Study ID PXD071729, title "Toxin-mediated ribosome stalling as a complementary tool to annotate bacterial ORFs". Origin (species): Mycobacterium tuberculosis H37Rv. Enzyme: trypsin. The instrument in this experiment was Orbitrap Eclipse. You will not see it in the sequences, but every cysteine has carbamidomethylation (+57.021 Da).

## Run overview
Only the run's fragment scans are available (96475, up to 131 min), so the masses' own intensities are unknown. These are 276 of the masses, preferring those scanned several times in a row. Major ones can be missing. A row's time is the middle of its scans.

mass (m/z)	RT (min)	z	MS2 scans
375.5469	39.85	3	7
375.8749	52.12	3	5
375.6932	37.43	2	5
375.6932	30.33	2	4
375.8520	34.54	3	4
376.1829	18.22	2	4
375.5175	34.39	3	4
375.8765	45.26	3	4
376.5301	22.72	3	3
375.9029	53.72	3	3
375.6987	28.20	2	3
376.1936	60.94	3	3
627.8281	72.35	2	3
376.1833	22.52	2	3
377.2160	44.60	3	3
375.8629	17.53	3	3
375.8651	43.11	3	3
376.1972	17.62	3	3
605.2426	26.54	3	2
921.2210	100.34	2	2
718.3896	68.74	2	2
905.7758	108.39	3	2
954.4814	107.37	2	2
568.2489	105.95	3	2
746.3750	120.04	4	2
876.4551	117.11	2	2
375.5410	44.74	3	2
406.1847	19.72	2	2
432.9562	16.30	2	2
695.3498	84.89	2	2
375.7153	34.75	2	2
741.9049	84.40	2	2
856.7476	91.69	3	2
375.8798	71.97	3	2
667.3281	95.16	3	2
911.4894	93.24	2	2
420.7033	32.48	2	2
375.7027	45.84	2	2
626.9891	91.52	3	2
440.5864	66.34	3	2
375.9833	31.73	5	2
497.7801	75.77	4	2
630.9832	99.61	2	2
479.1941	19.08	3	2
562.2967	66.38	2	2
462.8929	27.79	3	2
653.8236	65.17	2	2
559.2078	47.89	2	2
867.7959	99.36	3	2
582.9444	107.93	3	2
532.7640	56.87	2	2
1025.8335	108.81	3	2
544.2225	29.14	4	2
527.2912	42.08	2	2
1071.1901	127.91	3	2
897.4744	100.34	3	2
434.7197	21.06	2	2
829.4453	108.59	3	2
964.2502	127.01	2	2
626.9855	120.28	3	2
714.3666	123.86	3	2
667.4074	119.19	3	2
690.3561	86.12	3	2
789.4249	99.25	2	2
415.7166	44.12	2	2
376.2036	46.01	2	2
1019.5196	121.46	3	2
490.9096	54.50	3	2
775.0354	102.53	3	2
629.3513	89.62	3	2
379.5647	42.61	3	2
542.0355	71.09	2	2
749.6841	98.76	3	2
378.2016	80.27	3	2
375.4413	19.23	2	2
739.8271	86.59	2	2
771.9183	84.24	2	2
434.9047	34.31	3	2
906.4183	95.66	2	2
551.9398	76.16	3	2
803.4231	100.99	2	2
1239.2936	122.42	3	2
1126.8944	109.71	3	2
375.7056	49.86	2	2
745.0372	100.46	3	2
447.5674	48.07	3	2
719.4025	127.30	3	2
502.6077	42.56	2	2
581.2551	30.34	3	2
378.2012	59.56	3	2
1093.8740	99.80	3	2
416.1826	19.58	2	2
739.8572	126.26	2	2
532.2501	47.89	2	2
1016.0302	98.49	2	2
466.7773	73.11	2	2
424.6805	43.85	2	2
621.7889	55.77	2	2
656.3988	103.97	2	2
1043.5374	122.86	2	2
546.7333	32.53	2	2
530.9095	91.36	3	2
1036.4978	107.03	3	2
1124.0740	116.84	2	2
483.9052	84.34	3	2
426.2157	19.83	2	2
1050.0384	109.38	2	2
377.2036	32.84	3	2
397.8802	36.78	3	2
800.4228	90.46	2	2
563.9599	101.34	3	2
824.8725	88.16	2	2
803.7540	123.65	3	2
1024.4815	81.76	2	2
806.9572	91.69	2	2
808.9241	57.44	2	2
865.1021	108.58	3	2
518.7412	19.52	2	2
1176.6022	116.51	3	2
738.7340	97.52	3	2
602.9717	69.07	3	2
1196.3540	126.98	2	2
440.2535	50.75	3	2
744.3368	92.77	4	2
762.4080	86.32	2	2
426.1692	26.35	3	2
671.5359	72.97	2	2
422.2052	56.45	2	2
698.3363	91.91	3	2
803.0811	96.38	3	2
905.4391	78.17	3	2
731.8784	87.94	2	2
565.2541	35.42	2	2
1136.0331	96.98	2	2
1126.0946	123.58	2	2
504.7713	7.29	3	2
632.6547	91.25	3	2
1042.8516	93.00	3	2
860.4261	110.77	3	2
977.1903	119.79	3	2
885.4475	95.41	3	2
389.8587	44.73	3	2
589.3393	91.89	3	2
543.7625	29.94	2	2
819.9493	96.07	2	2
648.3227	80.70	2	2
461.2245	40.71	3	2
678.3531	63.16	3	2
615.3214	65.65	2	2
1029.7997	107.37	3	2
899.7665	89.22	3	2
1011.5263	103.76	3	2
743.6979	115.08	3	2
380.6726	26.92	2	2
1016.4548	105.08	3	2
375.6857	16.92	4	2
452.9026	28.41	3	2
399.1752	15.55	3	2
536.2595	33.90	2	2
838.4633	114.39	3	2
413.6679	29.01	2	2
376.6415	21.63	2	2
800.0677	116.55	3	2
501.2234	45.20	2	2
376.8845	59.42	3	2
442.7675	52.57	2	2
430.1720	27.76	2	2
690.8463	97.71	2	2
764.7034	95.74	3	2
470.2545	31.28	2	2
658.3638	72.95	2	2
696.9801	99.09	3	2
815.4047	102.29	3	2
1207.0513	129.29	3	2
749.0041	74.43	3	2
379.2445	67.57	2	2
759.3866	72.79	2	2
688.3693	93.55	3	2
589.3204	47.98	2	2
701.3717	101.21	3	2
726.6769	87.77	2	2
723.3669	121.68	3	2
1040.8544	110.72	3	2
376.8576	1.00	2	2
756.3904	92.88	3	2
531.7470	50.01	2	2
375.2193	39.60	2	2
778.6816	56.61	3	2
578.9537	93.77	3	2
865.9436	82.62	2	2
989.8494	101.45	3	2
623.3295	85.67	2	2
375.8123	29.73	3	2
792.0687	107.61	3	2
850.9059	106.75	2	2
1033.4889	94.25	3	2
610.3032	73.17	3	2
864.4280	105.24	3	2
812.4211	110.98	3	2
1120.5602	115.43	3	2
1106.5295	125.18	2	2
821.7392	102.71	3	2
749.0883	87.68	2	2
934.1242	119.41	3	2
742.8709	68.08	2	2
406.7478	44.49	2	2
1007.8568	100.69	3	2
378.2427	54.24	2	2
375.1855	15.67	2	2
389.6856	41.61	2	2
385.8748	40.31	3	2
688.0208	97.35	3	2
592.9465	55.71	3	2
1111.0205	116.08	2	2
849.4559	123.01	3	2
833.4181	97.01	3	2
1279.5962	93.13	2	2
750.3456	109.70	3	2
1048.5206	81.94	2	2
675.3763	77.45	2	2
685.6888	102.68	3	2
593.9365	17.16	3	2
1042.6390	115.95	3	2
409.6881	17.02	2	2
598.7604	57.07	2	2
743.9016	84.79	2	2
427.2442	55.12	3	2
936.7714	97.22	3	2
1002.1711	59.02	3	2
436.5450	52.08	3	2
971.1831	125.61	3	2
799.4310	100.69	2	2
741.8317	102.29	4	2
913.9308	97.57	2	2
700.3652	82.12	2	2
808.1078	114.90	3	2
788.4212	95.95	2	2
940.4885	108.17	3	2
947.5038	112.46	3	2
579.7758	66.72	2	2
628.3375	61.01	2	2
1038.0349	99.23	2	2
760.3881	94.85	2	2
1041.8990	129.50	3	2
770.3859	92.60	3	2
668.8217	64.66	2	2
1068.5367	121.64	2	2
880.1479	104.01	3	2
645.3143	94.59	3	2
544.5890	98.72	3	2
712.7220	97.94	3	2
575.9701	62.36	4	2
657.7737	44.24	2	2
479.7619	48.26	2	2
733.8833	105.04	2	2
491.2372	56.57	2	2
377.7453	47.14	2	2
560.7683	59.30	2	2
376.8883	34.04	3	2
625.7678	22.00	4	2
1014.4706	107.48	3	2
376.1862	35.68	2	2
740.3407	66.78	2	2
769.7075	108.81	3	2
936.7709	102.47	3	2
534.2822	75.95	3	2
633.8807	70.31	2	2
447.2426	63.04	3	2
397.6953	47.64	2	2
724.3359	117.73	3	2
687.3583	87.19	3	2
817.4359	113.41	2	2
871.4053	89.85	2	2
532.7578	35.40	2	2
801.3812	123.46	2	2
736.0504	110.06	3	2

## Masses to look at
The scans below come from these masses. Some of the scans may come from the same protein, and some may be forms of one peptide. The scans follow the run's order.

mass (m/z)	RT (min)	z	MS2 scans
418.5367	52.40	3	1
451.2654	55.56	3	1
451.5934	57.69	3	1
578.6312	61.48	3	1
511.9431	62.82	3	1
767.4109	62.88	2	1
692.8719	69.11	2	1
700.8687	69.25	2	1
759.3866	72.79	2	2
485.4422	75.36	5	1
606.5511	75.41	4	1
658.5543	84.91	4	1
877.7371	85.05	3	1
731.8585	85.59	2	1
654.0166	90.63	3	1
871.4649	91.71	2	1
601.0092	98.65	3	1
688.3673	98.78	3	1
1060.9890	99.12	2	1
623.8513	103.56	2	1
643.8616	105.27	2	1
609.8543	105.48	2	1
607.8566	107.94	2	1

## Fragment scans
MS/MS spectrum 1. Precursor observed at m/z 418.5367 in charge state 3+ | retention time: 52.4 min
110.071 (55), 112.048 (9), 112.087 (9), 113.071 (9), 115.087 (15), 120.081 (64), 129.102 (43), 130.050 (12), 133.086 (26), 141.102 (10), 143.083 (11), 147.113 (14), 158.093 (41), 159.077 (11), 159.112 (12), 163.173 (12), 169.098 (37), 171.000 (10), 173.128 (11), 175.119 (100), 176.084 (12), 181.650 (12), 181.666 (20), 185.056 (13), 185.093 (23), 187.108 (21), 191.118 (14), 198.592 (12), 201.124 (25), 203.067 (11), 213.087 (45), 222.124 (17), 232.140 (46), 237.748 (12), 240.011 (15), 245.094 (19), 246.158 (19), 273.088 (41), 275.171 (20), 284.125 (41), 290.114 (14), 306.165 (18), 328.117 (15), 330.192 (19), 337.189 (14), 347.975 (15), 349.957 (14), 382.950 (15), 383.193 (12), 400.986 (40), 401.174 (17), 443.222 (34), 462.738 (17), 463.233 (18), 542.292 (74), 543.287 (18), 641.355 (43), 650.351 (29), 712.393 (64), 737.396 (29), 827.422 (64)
Peak identities: 110.07 H immonium | 112.09 R-NH3 immonium | 158.09 y1-NH3 | 175.12 y1 | 187.11 a2 | 284.13 internal-PDA | 306.17 y2 | 328.12 internal-DDP | 383.19 internal-PDAV | 443.22 y3 | 462.74 y8 2+ | 542.29 y4 | 641.36 y5 | 712.39 y6 | 827.42 y7
Leading candidate: VDDPDAVVHMR
Conf.: 0.99
Protein: pH-sensitive adenylate cyclase Rv1264 (Rv1264, P9WMU9)

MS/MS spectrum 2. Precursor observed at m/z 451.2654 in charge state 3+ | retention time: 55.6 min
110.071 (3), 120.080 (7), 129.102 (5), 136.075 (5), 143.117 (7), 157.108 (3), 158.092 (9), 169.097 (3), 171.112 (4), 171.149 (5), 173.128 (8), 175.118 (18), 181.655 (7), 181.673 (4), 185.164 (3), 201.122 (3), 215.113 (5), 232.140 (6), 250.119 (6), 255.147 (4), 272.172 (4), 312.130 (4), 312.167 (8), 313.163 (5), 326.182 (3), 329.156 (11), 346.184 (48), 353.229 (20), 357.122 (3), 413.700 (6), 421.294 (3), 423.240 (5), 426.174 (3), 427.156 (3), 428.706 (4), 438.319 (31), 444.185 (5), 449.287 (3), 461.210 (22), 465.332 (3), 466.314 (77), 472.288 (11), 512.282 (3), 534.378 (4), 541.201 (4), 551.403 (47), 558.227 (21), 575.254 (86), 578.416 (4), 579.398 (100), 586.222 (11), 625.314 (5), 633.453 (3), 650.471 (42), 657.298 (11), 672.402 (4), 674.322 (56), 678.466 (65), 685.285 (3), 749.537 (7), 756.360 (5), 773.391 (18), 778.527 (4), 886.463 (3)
Peak identities: 157.11 y1-H2O | 158.09 y1-NH3 | 175.12 y1 | 215.11 y2-NH3 | 232.14 y2 | 329.16 y3-NH3 | 346.18 y3 | 353.23 b3 | 438.32 a4 | 444.19 y4-NH3 | 449.29 b4-NH3 | 461.21 y4 | 466.31 b4 | 551.40 a5 | 558.23 y5-NH3 | 575.25 y5 | 579.40 b5 | 650.47 a6 | 657.30 y6-NH3 | 674.32 y6 | 678.47 b6 | 756.36 y7-NH3 | 773.39 y7
Leading candidate: RPVIIVVNDNGR
Conf.: 0.99
Protein: 1-deoxy-D-xylulose-5-phosphate synthase (dxs, P9WNS3)

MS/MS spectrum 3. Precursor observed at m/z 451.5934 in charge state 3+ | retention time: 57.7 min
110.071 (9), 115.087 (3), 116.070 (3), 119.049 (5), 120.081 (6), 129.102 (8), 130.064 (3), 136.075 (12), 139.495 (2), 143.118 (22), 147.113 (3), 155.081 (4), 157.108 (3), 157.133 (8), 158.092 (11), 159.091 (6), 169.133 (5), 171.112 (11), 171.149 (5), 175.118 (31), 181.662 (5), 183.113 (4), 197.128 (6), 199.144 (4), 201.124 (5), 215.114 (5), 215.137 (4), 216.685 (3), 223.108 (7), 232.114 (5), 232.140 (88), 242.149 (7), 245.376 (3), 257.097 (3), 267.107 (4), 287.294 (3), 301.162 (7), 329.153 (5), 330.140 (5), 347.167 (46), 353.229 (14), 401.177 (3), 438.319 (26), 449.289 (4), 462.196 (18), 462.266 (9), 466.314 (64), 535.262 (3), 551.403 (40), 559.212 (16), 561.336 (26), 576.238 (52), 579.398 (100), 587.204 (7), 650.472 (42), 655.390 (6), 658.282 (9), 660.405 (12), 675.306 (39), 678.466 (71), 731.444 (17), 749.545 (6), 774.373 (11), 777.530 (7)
Compared with scan 2, the neutral mass is about 0.98 Da heavier. Shared peaks include scan 2's b3, b4, b5, b6, y1 and y2. Shifted by that mass: scan 2's y3 to 347.17, y4 to 462.20, y5 to 576.24, y6 to 675.31, y7 to 774.37.
Peak identities: 157.11 y1-H2O | 158.09 y1-NH3 | 169.13 internal-PV-CO | 171.15 internal-VV-CO | 175.12 y1 | 197.13 internal-PV | 199.14 internal-VV | 215.11 y2-NH3 | 232.14 y2 | 329.15 y6-H2O 2+ | 330.14 y3-NH3 | 347.17 y3 | 353.23 b3 | 438.32 a4 | 449.29 b4-NH3 | 462.20 y4 | 466.31 b4 | 551.40 a5 | 559.21 y5-NH3 | 576.24 y5 | 579.40 b5 | 650.47 a6 | 658.28 y6-NH3 | 675.31 y6 | 678.47 b6 | 774.37 y7 | 777.53 b7
Leading candidate: RPVIIVVNDN[Deamidated]GR
Conf.: 0.99
Protein: 1-deoxy-D-xylulose-5-phosphate synthase (dxs, P9WNS3)

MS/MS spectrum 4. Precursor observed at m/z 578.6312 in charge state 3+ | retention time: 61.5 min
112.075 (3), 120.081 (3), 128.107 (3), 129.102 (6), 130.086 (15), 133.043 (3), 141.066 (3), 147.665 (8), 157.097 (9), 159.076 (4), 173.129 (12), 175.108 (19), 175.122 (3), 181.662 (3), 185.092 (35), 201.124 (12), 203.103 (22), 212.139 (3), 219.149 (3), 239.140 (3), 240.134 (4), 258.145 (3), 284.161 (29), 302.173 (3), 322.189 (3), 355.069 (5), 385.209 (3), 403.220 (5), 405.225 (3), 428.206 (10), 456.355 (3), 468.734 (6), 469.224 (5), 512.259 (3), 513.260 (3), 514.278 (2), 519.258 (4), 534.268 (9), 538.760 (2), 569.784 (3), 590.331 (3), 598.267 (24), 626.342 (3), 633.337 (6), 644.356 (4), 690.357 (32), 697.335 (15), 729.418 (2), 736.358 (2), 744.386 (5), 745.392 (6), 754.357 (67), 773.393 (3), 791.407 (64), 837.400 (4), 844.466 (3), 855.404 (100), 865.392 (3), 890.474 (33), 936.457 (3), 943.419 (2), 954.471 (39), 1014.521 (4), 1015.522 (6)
Peak identities: none
Leading candidate: unassigned

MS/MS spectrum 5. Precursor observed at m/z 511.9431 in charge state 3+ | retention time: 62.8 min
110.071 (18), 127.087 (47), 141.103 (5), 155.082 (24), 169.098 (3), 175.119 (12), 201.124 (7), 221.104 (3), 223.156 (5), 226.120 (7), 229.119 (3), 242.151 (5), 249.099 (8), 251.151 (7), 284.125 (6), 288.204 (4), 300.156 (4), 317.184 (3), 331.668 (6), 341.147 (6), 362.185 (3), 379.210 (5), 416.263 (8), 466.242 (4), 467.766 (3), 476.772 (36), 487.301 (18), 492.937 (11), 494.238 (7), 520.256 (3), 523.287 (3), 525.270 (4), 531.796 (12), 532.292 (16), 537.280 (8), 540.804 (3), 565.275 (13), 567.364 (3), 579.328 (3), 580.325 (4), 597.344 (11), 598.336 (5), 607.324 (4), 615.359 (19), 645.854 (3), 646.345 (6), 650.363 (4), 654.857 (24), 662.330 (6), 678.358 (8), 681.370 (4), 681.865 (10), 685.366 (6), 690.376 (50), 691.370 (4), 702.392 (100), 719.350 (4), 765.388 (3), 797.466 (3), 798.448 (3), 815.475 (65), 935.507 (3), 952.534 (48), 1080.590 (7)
Peak identities: 110.07 H immonium | 127.09 a2 | 141.10 internal-PA-CO | 155.08 b2 | 169.10 internal-PA | 175.12 y1 | 201.12 internal-LS | 223.16 internal-HL-CO | 226.12 b3 | 229.12 internal-DL | 242.15 internal-LQ | 251.15 internal-HL | 284.13 internal-PAD | 288.20 y2 | 300.16 internal-ADL | 341.15 b4 | 379.21 internal-LQH | 416.26 y3 | 466.24 internal-QHLS | 467.77 y8-H2O 2+ | 476.77 y8 2+ | 487.30 y4 | 492.94 y13 3+ | 494.24 internal-DLQH | 525.27 internal-PADLQ | 531.80 y9-H2O 2+ | 532.29 y9-NH3 2+ | 540.80 y9 2+ | 597.34 y10 2+ | 598.34 y5-NH3 | 615.36 y5 | 645.85 y11-H2O 2+ | 646.35 y11-NH3 2+ | 654.86 y11 2+ | 662.33 internal-PADLQH | 681.37 y12-H2O 2+ | 681.87 y12-NH3 2+ | 685.37 y6-NH3 | 690.38 y12 2+ | 702.39 y6 | 719.35 b7 | 797.47 y7-H2O | 798.45 y7-NH3 | 815.48 y7 | 935.51 y8-NH3 | 952.53 y8 | 1080.59 y9
Leading candidate: GPADLQHLSQAQLR
Conf.: 0.99
Protein: 1-deoxy-D-xylulose-5-phosphate synthase (dxs, P9WNS3)

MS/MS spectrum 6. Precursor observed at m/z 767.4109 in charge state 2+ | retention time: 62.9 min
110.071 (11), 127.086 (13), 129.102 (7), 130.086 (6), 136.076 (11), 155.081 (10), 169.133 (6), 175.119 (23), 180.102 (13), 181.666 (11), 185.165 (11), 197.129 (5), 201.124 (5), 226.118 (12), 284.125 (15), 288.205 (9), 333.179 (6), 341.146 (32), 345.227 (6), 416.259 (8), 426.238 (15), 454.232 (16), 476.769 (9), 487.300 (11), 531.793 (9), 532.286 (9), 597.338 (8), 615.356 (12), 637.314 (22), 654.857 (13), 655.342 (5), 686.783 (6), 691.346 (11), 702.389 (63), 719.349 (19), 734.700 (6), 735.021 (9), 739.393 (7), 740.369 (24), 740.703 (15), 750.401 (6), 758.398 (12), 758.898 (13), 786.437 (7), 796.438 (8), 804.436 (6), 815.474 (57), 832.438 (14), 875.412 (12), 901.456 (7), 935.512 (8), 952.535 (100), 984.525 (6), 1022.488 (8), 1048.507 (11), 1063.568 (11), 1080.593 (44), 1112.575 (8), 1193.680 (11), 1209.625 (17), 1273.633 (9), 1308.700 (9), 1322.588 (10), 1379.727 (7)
Same neutral mass as scan 5, in a different charge state and at about the same time. Recurring here: scan 5's y5, y6, y7, y8, y8 2+, y9, y10 2+ and y11 2+.
Peak identities: 110.07 H immonium | 127.09 a2 | 155.08 b2 | 175.12 y1 | 201.12 internal-LS | 226.12 b3 | 284.13 internal-PAD | 288.21 y2 | 341.15 b4 | 416.26 y3 | 426.24 a5 | 454.23 b5 | 476.77 y8 2+ | 487.30 y4 | 531.79 y9-H2O 2+ | 532.29 y9-NH3 2+ | 597.34 y10 2+ | 615.36 y5 | 654.86 y11 2+ | 702.39 y6 | 719.35 b7 | 758.40 prec-H2O 2+ | 758.90 prec-NH3 2+ | 804.44 a8 | 815.47 y7 | 832.44 b8 | 901.46 b9-H2O | 935.51 y8-NH3 | 952.54 y8 | 1063.57 y9-NH3 | 1080.59 y9 | 1193.68 y10 | 1308.70 y11 | 1379.73 y12
Leading candidate: GPADLQHLSQAQLR
Conf.: 0.99
Protein: 1-deoxy-D-xylulose-5-phosphate synthase (dxs, P9WNS3)

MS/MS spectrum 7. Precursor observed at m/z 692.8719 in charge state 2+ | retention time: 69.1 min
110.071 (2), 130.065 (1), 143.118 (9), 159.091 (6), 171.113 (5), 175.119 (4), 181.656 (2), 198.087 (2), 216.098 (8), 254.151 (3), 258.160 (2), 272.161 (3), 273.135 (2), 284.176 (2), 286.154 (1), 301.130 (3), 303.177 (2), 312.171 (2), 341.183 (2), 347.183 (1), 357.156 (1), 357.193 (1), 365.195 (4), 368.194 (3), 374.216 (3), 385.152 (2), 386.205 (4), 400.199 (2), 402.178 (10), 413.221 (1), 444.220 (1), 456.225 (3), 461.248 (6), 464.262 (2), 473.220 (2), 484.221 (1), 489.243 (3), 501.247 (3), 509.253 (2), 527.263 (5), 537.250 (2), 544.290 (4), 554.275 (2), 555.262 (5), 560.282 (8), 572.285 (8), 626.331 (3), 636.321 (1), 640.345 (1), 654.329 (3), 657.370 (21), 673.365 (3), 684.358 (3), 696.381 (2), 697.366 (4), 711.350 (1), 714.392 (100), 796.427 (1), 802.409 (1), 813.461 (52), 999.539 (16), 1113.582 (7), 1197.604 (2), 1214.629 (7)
Peak identities: 143.12 a2 | 159.09 W immonium | 171.11 b2 | 175.12 y1 | 198.09 internal-TN-H2O | 216.10 internal-TN | 254.15 b3-H2O | 272.16 b3 | 273.14 internal-NW-CO | 286.15 y3-NH3 | 301.13 internal-NW | 303.18 y3 | 368.19 b4-H2O | 386.21 b4 | 400.20 internal-NWV | 402.18 internal-TNW | 444.22 y5-NH3 | 461.25 y5 | 501.25 internal-VTNW | 544.29 a5 | 554.28 b5-H2O | 555.26 b5-NH3 | 572.29 b5 | 640.35 y7-NH3 | 654.33 b6-NH3 | 657.37 y7 | 684.36 prec-NH3 2+ | 696.38 y8-H2O | 697.37 y8-NH3 | 711.35 b7-NH3 | 714.39 y8 | 796.43 y9-NH3 | 813.46 y9 | 999.54 y10 | 1113.58 y11 | 1197.60 y12-NH3 | 1214.63 y12
Leading candidate: AVTNWVGPVGTGAR
Conf.: 0.99
Protein: DUF3145 domain-containing protein (Rv2256c, O53530)
Likely also present: NLHVWAGECHVHAGINGDELADQAR, charge 4, m/z 693.08; its peaks: 365.20 b3 | 374.22 y3 | 464.26 b4 | 489.24 y4 | 560.28 y5 | 673.37 y6 | 802.41 y7

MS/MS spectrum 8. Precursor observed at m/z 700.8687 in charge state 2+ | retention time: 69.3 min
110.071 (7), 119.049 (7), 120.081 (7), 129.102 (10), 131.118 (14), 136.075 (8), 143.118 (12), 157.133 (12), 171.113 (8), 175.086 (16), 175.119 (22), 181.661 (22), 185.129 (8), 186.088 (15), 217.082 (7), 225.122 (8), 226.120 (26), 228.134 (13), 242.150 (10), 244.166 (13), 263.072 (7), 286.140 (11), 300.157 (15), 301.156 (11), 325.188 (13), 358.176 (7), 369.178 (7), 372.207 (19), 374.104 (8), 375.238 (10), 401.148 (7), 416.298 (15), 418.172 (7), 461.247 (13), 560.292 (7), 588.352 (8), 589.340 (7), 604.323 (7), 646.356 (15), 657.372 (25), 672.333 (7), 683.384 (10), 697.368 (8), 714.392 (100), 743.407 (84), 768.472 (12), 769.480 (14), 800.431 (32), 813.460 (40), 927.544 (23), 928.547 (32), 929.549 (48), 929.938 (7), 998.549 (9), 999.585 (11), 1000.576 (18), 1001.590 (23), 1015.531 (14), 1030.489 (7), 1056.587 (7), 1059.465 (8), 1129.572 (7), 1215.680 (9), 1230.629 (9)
Compared with scan 7, this peptide measures about 15.99 Da heavier. Shared peaks include scan 7's b2, y1, y5, y7, y8 and y9. Shifted by that mass: scan 7's y10 to 1015.53, y11 to 1129.57, y12 to 1230.63.
Peak identities: 143.12 a2 | 171.11 b2 | 175.12 y1 | 244.17 a3 | 369.18 b4-NH3 | 418.17 internal-TNW[Oxidation] | 461.25 y5 | 657.37 y7 | 697.37 y8-NH3 | 714.39 y8 | 813.46 y9 | 1015.53 y10 | 1129.57 y11 | 1230.63 y12
Leading candidate: AVTNW[Oxidation]VGPVGTGAR
Conf.: 0.90
Protein: DUF3145 domain-containing protein (Rv2256c, O53530)

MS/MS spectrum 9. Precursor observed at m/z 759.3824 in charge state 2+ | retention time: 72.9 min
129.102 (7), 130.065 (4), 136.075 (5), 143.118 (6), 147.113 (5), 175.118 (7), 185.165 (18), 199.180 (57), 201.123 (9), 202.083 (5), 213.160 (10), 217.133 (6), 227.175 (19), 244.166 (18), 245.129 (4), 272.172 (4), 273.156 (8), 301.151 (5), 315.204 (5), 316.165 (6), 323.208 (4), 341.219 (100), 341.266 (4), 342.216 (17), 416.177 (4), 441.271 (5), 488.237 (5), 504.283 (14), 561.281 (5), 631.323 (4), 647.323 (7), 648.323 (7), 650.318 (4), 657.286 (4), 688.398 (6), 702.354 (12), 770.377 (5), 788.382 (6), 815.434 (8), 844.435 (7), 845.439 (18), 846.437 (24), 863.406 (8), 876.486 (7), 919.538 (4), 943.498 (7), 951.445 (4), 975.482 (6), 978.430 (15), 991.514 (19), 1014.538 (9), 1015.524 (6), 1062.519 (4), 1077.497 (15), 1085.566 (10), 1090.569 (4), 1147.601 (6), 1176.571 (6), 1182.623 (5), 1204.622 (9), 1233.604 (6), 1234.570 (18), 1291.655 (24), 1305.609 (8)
Peak identities: 175.12 y1 | 185.17 a2 | 213.16 b2 | 272.17 y2 | 441.27 b4 | 647.32 y5 | 863.41 y7 | 978.43 y8 | 1077.50 y9 | 1176.57 y10 | 1305.61 y11
Leading candidate: LVEVVDTDNNFPR
Conf.: 0.99
Protein: pH-sensitive adenylate cyclase Rv1264 (Rv1264, P9WMU9)
Likely also present: ILSGGVDSTALYPPK, charge 2, m/z 759.42; its peaks: 147.11 y1 | 227.18 b2 | 244.17 y2 | 341.22 y3 | 504.28 y4 | 876.49 y8 | 991.51 y9 | 1147.60 y11 | 1204.62 y12 | 1291.66 y13

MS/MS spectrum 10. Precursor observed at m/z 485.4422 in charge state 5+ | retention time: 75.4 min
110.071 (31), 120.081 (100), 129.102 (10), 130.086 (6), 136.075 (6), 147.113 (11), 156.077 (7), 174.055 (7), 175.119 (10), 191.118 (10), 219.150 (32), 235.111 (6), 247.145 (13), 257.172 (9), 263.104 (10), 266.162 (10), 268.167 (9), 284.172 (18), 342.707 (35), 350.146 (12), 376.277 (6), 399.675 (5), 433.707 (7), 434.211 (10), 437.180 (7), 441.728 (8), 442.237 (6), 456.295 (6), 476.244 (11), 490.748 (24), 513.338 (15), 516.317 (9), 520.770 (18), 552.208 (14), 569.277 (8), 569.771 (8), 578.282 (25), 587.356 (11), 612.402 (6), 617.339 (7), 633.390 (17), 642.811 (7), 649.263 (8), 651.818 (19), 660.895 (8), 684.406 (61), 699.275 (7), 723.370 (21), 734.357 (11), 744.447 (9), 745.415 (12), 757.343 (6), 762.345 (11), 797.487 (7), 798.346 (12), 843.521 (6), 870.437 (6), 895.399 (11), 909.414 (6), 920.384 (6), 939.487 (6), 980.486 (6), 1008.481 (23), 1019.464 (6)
Peak identities: 110.07 H immonium | 120.08 F immonium | 129.10 y1-H2O | 130.09 y1-NH3 | 136.08 Y immonium | 147.11 y1 | 219.15 a2 | 247.15 b2 | 263.10 internal-FD | 266.16 y2-H2O | 284.17 y2 | 350.15 internal-PHD | 399.68 b7 2+ | 437.18 internal-DSPH | 441.73 y7 2+ | 520.77 y9 2+ | 569.28 y10-H2O 2+ | 569.77 y10-NH3 2+ | 578.28 y10 2+ | 617.34 y5 | 642.81 y11-H2O 2+ | 651.82 y11 2+ | 798.35 b7 | 895.40 b8 | 939.49 y8 | 980.49 a9 | 1008.48 b9
Leading candidate: VFDSPHDPIIFDTGHQAYVHK
Conf.: 0.99
Protein: 1-deoxy-D-xylulose-5-phosphate synthase (dxs, P9WNS3)
Likely also present: ATLPALIDR, charge 2, m/z 485.29; its peaks: 175.12 y1 | 516.32 y4 | 587.36 y5 | 684.41 y6 | 797.49 y7

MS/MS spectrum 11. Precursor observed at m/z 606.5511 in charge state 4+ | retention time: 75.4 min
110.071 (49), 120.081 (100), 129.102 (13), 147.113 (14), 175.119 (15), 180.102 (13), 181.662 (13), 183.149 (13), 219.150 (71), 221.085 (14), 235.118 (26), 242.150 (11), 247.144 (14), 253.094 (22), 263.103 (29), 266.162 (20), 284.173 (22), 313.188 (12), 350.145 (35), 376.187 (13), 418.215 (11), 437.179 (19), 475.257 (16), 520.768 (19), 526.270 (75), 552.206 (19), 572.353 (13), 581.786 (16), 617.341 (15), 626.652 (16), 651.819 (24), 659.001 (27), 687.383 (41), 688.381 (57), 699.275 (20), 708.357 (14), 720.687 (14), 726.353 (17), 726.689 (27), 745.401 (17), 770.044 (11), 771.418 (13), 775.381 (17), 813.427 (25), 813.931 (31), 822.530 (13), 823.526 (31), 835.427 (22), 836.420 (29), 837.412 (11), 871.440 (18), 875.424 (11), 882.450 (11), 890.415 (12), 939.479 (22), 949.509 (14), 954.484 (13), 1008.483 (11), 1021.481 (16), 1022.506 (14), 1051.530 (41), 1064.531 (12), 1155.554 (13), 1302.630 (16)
Same neutral mass as scan 10, at another charge and at about the same time. Shared peaks include scan 10's b2, b9, y1, y2, y5, y8, y9 2+ and y11 2+.
Peak identities: 110.07 H immonium | 120.08 F immonium | 129.10 y1-H2O | 147.11 y1 | 219.15 a2 | 247.14 b2 | 266.16 y2-H2O | 284.17 y2 | 350.15 internal-PHD | 376.19 internal-IFD | 437.18 internal-DSPH | 520.77 y9 2+ | 581.79 y20 4+ | 617.34 y5 | 626.65 y16 3+ | 651.82 y11 2+ | 659.00 y17 3+ | 708.36 y12 2+ | 726.35 y19 3+ | 726.69 y19 3+ M+1 | 745.40 y6 | 775.38 y20 3+ | 813.43 y14 2+ | 813.93 y14 2+ M+1 | 882.45 y7 | 939.48 y8 | 1008.48 b9 | 1022.51 y9-H2O | 1155.55 y10 | 1302.63 y11
Leading candidate: VFDSPHDPIIFDTGHQAYVHK
Conf.: 0.99
Protein: 1-deoxy-D-xylulose-5-phosphate synthase (dxs, P9WNS3)

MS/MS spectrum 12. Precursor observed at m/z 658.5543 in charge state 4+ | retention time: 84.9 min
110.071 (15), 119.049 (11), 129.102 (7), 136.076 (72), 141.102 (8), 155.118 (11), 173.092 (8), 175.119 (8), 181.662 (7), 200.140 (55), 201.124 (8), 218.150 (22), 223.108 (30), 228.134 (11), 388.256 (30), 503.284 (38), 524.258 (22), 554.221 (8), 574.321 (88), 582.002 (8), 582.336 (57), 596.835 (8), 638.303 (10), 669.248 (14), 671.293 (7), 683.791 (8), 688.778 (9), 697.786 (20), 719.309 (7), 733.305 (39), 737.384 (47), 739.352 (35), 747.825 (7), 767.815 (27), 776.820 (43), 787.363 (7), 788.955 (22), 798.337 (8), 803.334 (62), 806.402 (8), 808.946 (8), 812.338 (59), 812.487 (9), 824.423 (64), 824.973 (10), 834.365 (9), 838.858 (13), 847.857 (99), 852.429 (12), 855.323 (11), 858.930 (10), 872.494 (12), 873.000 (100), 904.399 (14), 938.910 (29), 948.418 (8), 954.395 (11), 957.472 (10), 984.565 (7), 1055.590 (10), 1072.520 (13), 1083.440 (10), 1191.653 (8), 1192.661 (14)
Peak identities: 110.07 H immonium | 129.10 y1-H2O | 136.08 Y immonium | 173.09 a2 | 200.14 y2-H2O | 201.12 y2-NH3 | 218.15 y2 | 388.26 y4 | 503.28 y5 | 554.22 b5 | 574.32 y6 | 669.25 b6 | 688.78 b12-H2O 2+ | 697.79 b12 2+ | 733.31 b13 2+ | 737.38 y7 | 767.82 b14-H2O 2+ | 776.82 b14 2+ | 803.33 b15-H2O 2+ | 806.40 y8-H2O | 812.34 b15 2+ | 824.42 y8 | 838.86 b16-H2O 2+ | 847.86 b16 2+ | 855.32 b7 | 904.40 b17 2+ | 938.91 b18-H2O 2+ | 954.40 b8 | 1083.44 b9
Leading candidate: AESEHDWVESSHASAALSYADGLAK
Conf.: 0.99
Protein: 1-deoxy-D-xylulose-5-phosphate synthase (dxs, P9WNS3)
Likely also present: M[Oxidation]PTVQVDIGYITNPHDR, charge 3, m/z 657.99; its peaks: 175.12 y1 | 524.26 y4 | 638.30 y5 | 739.35 y6 | 787.36 b7 | 852.43 y7 | 957.47 b9 | 1072.52 y9

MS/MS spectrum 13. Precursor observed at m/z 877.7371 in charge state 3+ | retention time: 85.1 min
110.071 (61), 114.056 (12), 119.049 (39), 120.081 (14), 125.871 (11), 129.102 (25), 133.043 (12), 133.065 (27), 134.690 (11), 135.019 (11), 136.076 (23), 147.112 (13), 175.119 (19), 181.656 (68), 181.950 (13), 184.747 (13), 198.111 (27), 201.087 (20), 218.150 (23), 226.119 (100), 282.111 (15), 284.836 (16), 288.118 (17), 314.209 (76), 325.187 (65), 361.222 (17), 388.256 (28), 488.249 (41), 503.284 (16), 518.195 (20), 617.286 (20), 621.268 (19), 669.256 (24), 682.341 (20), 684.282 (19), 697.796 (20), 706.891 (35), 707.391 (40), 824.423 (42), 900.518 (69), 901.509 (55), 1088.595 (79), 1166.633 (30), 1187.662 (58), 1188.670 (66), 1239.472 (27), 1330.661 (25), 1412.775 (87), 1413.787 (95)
The same neutral mass as scan 12, in a different charge state and at about the same time. The peaks in common include scan 12's b6, b12 2+, y2, y4, y5 and y8.
Peak identities: 110.07 H immonium | 129.10 y1-H2O | 136.08 Y immonium | 147.11 y1 | 201.09 b2 | 218.15 y2 | 288.12 b3 | 314.21 y3-NH3 | 388.26 y4 | 503.28 y5 | 669.26 b6 | 697.80 b12 2+ | 824.42 y8 | 1239.47 b11-H2O
Leading candidate: AESEHDWVESSHASAALSYADGLAK
Conf.: 0.90
Protein: 1-deoxy-D-xylulose-5-phosphate synthase (dxs, P9WNS3)

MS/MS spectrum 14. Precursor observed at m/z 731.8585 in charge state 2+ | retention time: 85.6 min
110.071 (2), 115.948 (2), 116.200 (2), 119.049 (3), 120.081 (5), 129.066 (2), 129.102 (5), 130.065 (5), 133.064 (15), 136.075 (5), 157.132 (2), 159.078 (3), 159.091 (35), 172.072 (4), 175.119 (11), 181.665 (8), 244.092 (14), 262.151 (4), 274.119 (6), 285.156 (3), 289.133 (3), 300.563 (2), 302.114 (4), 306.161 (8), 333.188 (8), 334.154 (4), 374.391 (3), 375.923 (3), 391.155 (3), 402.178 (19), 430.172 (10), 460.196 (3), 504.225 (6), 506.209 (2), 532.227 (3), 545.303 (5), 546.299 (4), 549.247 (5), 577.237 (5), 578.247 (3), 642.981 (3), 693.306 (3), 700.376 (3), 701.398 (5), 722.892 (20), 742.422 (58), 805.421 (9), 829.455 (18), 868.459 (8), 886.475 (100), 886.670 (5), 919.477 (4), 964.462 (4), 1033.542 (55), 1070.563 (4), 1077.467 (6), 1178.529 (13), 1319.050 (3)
Peak identities: 120.08 F immonium | 129.07 b2 | 159.08 internal-AS | 159.09 W immonium | 175.12 y1 | 244.09 b3 | 262.15 y2 | 274.12 internal-DW-CO | 285.16 internal-NVA | 302.11 internal-DW | 306.16 internal-WF-CO | 333.19 y3 | 334.15 internal-WF | 402.18 a4 | 430.17 b4 | 546.30 y5 | 549.25 a5 | 577.24 b5 | 742.42 y7 | 829.46 y8 | 868.46 y9-H2O | 886.48 y9 | 1033.54 y10
Leading candidate: AGDWFGSPVNVASR
Conf.: 0.99
Protein: pH-sensitive adenylate cyclase Rv1264 (Rv1264, P9WMU9)

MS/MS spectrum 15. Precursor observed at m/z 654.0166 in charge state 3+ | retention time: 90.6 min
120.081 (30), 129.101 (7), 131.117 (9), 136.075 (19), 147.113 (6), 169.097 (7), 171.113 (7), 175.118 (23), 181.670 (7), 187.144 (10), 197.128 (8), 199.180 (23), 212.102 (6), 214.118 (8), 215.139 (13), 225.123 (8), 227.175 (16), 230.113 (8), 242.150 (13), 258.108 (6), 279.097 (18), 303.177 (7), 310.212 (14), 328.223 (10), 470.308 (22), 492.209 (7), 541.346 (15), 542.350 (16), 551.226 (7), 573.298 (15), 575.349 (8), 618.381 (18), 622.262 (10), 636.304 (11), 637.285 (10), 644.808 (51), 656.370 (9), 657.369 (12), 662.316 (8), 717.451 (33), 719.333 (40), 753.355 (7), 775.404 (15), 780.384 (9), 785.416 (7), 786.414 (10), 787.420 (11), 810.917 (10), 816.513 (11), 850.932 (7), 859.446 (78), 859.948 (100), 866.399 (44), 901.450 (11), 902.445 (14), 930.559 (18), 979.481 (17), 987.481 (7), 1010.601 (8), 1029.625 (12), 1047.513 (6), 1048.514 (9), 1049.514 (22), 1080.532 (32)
Peak identities: 136.08 Y immonium | 175.12 y1 | 225.12 b2-NH3 | 242.15 b2 | 573.30 b5 | 775.40 y13 2+ | 810.92 y14 2+ | 850.93 y15-NH3 2+ | 859.45 y15 2+ | 859.95 y15 2+ M+1 | 901.45 b8 | 902.45 b8 M+1
Leading candidate: LQPAYEQALETGRDLVR with an M+1 precursor
Conf.: 0.90
Protein: 1-deoxy-D-xylulose-5-phosphate synthase (dxs, P9WNS3)

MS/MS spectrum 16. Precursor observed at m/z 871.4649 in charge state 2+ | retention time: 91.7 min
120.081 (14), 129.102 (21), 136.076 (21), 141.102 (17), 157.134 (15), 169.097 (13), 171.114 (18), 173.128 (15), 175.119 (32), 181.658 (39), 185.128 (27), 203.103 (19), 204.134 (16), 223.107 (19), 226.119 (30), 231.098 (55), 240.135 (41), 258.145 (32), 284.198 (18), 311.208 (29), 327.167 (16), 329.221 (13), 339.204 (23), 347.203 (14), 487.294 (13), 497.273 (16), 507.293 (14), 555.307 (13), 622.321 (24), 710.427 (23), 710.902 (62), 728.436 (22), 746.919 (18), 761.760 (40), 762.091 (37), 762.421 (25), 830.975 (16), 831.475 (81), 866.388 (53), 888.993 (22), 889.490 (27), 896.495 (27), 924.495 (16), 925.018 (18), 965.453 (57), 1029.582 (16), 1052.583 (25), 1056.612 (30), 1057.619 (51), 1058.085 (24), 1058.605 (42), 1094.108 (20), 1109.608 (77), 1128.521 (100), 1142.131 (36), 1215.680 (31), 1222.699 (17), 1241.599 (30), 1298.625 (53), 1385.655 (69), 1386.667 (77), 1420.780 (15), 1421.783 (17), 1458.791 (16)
Peak identities: 136.08 Y immonium | 175.12 y1 | 223.11 a2 | 555.31 y11 2+ | 710.43 y6 | 710.90 y14 2+ | 896.50 y8 | 1052.58 y10 | 1109.61 y11 | 1222.70 y12 | 1420.78 y14 | 1421.78 y14 M+1
Leading candidate: SYAPTIGGVADHLATLR
Conf.: 0.90
Protein: 1-deoxy-D-xylulose-5-phosphate synthase (dxs, P9WNS3)

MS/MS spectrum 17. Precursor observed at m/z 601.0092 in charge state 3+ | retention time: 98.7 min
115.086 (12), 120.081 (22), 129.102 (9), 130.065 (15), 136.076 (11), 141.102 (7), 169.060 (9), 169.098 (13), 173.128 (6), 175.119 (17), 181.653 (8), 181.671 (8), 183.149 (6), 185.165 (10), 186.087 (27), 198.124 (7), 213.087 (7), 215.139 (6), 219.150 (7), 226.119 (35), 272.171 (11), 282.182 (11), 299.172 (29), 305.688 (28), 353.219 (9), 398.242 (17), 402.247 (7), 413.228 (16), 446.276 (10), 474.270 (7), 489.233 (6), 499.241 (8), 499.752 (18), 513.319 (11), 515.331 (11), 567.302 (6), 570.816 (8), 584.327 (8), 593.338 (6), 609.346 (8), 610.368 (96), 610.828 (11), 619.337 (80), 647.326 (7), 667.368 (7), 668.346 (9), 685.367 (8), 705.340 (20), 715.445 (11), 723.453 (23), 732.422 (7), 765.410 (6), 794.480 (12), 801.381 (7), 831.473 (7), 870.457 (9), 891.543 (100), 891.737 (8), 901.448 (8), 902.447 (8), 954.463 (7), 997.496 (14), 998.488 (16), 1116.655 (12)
Peak identities: 141.10 internal-PA-CO | 169.06 b2-NH3 | 169.10 internal-PA | 175.12 y1 | 186.09 b2 | 198.12 internal-PQ-CO | 226.12 internal-PQ | 282.18 internal-PAL | 299.17 b3 | 305.69 y5 2+ | 398.24 b4 | 446.28 y8 2+ | 513.32 y4 | 593.34 y5-NH3 | 610.37 y5 | 668.35 b6-NH3 | 685.37 b6 | 723.45 y6 | 891.54 y8 | 1116.66 y10
Leading candidate: ANLVWTPQPALPPQLR
Conf.: 0.99
Protein: DUF3145 domain-containing protein (Rv2256c, O53530)

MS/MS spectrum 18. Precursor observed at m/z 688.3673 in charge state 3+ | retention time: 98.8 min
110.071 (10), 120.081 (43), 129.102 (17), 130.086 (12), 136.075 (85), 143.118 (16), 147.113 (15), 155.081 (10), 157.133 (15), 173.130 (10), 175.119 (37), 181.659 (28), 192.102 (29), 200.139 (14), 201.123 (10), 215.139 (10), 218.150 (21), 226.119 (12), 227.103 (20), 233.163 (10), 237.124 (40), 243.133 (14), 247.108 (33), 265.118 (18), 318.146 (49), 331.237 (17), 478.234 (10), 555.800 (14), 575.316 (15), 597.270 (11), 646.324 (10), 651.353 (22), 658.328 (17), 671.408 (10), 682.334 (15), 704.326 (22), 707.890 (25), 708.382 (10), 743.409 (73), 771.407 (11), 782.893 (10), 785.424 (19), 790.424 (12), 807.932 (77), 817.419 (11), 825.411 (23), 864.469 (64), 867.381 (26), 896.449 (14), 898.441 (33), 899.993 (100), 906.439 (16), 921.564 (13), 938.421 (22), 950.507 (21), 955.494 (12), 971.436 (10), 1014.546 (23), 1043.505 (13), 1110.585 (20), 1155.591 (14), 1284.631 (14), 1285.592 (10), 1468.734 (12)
Peak identities: 129.10 y1-H2O | 130.09 y1-NH3 | 136.08 Y immonium | 147.11 y1 | 155.08 internal-PG | 200.14 y2-H2O | 201.12 y2-NH3 | 215.14 internal-LE-CO | 218.15 y2 | 226.12 internal-PGA | 237.12 a2 | 243.13 internal-LE | 247.11 b2-H2O | 265.12 b2 | 318.15 b3-H2O | 331.24 y3 | 651.35 y12 2+ | 707.89 y13 2+ | 743.41 y14 2+ | 807.93 y15 2+ | 864.47 y16 2+ | 899.99 y17 2+ | 950.51 y18 2+ | 1014.55 y10
Leading candidate: YTALEAIMRPGATELDIAK
Conf.: 0.99
Protein: pH-sensitive adenylate cyclase Rv1264 (Rv1264, P9WMU9)

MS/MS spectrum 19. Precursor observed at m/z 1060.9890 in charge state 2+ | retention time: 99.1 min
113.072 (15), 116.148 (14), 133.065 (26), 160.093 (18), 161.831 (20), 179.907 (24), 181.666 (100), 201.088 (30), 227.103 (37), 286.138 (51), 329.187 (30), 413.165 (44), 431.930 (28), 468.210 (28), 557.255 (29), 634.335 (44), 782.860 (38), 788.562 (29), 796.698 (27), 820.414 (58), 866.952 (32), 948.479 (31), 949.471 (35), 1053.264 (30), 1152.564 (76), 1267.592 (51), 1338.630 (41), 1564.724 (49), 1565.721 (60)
Peak identities: 201.09 b2 | 227.10 internal-PE | 413.17 internal-DAPE | 468.21 b5-H2O | 557.26 b6 | 634.34 y6 | 782.86 y14 2+ | 820.41 y7 | 948.48 y8 | 1152.56 y10 | 1267.59 y11 | 1338.63 y12 | 1564.72 y14 | 1565.72 y14 M+1
Leading candidate: EALGDAPEADGFQWSFAGPR
Conf.: 0.90
Protein: pH-sensitive adenylate cyclase Rv1264 (Rv1264, P9WMU9)

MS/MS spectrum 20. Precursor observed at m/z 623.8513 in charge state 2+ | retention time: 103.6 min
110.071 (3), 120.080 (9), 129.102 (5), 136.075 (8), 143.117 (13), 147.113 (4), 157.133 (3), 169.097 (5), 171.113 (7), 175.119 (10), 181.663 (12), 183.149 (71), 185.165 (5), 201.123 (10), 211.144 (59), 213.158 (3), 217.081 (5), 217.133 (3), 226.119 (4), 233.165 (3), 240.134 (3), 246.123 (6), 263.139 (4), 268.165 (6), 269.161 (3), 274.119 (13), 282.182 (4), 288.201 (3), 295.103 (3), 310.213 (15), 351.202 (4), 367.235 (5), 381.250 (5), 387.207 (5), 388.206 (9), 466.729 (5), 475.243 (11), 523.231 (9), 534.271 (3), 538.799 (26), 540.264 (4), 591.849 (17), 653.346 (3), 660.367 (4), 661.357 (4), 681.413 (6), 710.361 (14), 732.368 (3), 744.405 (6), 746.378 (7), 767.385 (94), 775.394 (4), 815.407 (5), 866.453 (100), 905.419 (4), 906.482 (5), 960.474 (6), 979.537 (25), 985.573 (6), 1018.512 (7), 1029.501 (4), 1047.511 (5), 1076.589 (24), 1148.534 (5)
Peak identities: 120.08 F immonium | 143.12 a2 | 171.11 b2 | 175.12 y1 | 183.15 internal-PL-CO | 185.17 internal-LV-CO | 211.14 internal-PL | 213.16 internal-LV | 268.17 b3 | 310.21 internal-VPL | 367.24 internal-PLVG | 381.25 b4 | 523.23 y3-NH3 | 538.80 y9 2+ | 540.26 y3 | 653.35 y4 | 710.36 y5 | 767.39 y6 | 866.45 y7 | 979.54 y8 | 1076.59 y9
Leading candidate: AVPLVGGLW[Dioxidation]FR
Conf.: 0.90
Protein: 1-deoxy-D-xylulose-5-phosphate synthase (dxs, P9WNS3)

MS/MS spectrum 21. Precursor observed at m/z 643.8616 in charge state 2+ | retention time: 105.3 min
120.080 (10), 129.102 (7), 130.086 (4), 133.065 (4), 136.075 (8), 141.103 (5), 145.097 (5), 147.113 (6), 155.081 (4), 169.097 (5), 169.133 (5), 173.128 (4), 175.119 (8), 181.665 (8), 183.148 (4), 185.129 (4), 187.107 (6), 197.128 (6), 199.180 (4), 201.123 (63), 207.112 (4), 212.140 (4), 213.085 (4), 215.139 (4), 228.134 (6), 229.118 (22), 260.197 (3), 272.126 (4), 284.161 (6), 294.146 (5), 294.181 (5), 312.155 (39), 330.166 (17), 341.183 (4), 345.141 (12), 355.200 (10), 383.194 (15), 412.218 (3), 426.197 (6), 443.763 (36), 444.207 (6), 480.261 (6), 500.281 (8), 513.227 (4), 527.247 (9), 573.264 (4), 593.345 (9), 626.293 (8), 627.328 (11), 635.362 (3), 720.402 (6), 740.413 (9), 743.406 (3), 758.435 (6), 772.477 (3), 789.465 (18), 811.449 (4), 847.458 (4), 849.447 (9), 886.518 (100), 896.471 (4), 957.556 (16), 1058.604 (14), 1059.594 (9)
Peak identities: 120.08 F immonium | 129.10 y1-H2O | 130.09 y1-NH3 | 141.10 internal-AP-CO | 147.11 y1 | 169.10 internal-AP | 169.13 internal-PV-CO | 197.13 internal-PV | 201.12 a2 | 215.14 internal-LT | 229.12 b2 | 260.20 y2 | 294.18 internal-PPV | 312.16 b3-H2O | 330.17 b3 | 383.19 b4-H2O | 443.76 y7 2+ | 480.26 internal-PPVW | 593.35 y4 | 627.33 internal-PPVWF | 740.41 internal-PPVWFI | 789.47 y6 | 886.52 y7 | 957.56 y8 | 1058.60 y9
Leading candidate: DLTAPPVWFIK
Conf.: 0.99
Protein: pH-sensitive adenylate cyclase Rv1264 (Rv1264, P9WMU9)

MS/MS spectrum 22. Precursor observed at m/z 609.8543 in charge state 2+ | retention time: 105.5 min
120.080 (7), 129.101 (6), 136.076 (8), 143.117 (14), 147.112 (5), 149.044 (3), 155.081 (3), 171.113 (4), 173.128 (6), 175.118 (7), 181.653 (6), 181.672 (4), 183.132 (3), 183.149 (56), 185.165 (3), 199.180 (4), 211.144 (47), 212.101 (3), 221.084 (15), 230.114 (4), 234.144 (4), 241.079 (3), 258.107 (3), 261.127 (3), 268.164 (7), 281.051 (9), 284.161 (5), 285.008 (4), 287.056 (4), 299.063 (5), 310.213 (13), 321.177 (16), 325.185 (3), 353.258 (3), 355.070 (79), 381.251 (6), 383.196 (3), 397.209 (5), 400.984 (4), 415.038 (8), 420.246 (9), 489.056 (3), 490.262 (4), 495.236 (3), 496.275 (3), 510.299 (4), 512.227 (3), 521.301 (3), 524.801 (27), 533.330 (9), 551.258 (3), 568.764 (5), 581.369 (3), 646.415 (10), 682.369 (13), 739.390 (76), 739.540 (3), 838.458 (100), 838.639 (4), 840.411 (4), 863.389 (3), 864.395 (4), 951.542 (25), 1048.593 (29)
Compared with scan 20, this peptide measures about 27.99 Da lighter. Recurring here: scan 20's b2, b3, b4 and y1. Shifted by that mass: that scan's y5 to 682.37, y6 to 739.39, y7 to 838.46, y8 to 951.54, y9 to 1048.59.
Peak identities: 120.08 F immonium | 143.12 a2 | 171.11 b2 | 175.12 y1 | 183.15 internal-PL-CO | 211.14 internal-PL | 268.16 b3 | 310.21 internal-VPL | 353.26 a4 | 381.25 b4 | 495.24 y3-NH3 | 524.80 y9 2+ | 682.37 y5 | 739.39 y6 | 838.46 y7 | 951.54 y8 | 1048.59 y9
Leading candidate: AVPLVGGLW[Trp->Kynurenin]FR
Conf.: 0.85
Protein: 1-deoxy-D-xylulose-5-phosphate synthase (dxs, P9WNS3)

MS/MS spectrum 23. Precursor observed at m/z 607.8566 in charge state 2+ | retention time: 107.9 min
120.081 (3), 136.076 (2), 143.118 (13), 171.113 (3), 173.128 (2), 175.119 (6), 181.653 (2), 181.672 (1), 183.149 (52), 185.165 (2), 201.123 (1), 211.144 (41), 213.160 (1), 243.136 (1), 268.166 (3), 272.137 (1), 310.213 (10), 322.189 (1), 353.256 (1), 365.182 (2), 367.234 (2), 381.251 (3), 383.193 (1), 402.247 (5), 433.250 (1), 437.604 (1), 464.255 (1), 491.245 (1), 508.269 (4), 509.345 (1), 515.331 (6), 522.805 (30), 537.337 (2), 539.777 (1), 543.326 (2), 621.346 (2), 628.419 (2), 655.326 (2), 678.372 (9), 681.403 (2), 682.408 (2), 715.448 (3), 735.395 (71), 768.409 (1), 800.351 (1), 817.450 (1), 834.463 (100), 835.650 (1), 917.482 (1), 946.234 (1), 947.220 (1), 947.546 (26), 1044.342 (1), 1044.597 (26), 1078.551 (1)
Relative to scan 22, the neutral mass is about 4.00 Da lighter. Recurring here: that scan's b2, b3, b4 and y1. Shifted by that mass: that scan's y5 to 678.37, y6 to 735.40, y7 to 834.46, y8 to 947.55, y9 to 1044.60.
Peak identities: 120.08 F immonium | 143.12 a2 | 171.11 b2 | 175.12 y1 | 183.15 internal-PL-CO | 185.17 internal-LV-CO | 211.14 internal-PL | 213.16 internal-LV | 268.17 b3 | 310.21 internal-VPL | 322.19 y2 | 353.26 a4 | 367.23 internal-PLVG | 381.25 b4 | 491.25 y3-NH3 | 508.27 y3 | 509.35 a6 | 522.81 y9 2+ | 537.34 b6 | 621.35 y4 | 678.37 y5 | 735.40 y6 | 834.46 y7 | 947.55 y8 | 1044.60 y9
Leading candidate: AVPLVGGLWFR
Conf.: 0.99
Protein: 1-deoxy-D-xylulose-5-phosphate synthase (dxs, P9WNS3)

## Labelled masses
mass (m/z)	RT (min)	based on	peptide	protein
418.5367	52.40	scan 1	VDDPDAVVHMR	Rv1264
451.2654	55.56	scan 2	RPVIIVVNDNGR	dxs
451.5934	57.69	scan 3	RPVIIVVNDN[Deamidated]GR	dxs
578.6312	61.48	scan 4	unknown	-
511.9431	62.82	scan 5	GPADLQHLSQAQLR	dxs
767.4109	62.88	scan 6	GPADLQHLSQAQLR	dxs
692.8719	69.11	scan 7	AVTNWVGPVGTGAR	DUF3145 domain-containing protein (O53530)
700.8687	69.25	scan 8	AVTNW[Oxidation]VGPVGTGAR	DUF3145 domain-containing protein (O53530)
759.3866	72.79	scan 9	LVEVVDTDNNFPR	Rv1264
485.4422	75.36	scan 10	VFDSPHDPIIFDTGHQAYVHK	dxs
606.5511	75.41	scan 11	VFDSPHDPIIFDTGHQAYVHK	dxs
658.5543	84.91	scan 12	AESEHDWVESSHASAALSYADGLAK	dxs
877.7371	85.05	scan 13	AESEHDWVESSHASAALSYADGLAK	dxs
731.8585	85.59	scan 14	AGDWFGSPVNVASR	Rv1264
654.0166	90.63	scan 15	LQPAYEQALETGRDLVR with an M+1 precursor	dxs
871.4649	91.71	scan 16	SYAPTIGGVADHLATLR	dxs
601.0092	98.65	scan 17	ANLVWTPQPALPPQLR	DUF3145 domain-containing protein (O53530)
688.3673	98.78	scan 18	YTALEAIMRPGATELDIAK	Rv1264
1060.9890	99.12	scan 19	EALGDAPEADGFQWSFAGPR	Rv1264
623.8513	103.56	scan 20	AVPLVGGLW[Dioxidation]FR	dxs
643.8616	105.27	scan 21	DLTAPPVWFIK	Rv1264
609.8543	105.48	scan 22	AVPLVGGLW[Trp->Kynurenin]FR	dxs
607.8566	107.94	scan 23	AVPLVGGLWFR	dxs

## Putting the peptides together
- Scans 1, 9, 14, 18, 19 and 21: 6 peptides of pH-sensitive adenylate cyclase Rv1264 (Rv1264, P9WMU9). These scans cover residues 95-105, 147-165, 251-261, 284-296, 310-323 and 341-360 of its 397 residues.
- Scans 2, 3, 5, 6, 10, 11, 12, 13, 15, 16, 20, 22 and 23: 7 peptides of 1-deoxy-D-xylulose-5-phosphate synthase (dxs, P9WNS3). These scans cover residues 7-20, 57-77, 102-126 and 164-220 of its 638 residues.
- Scans 7, 8 and 17: 2 peptides of DUF3145 domain-containing protein (Rv2256c, O53530). These scans cover residues 47-76 of its 177 residues.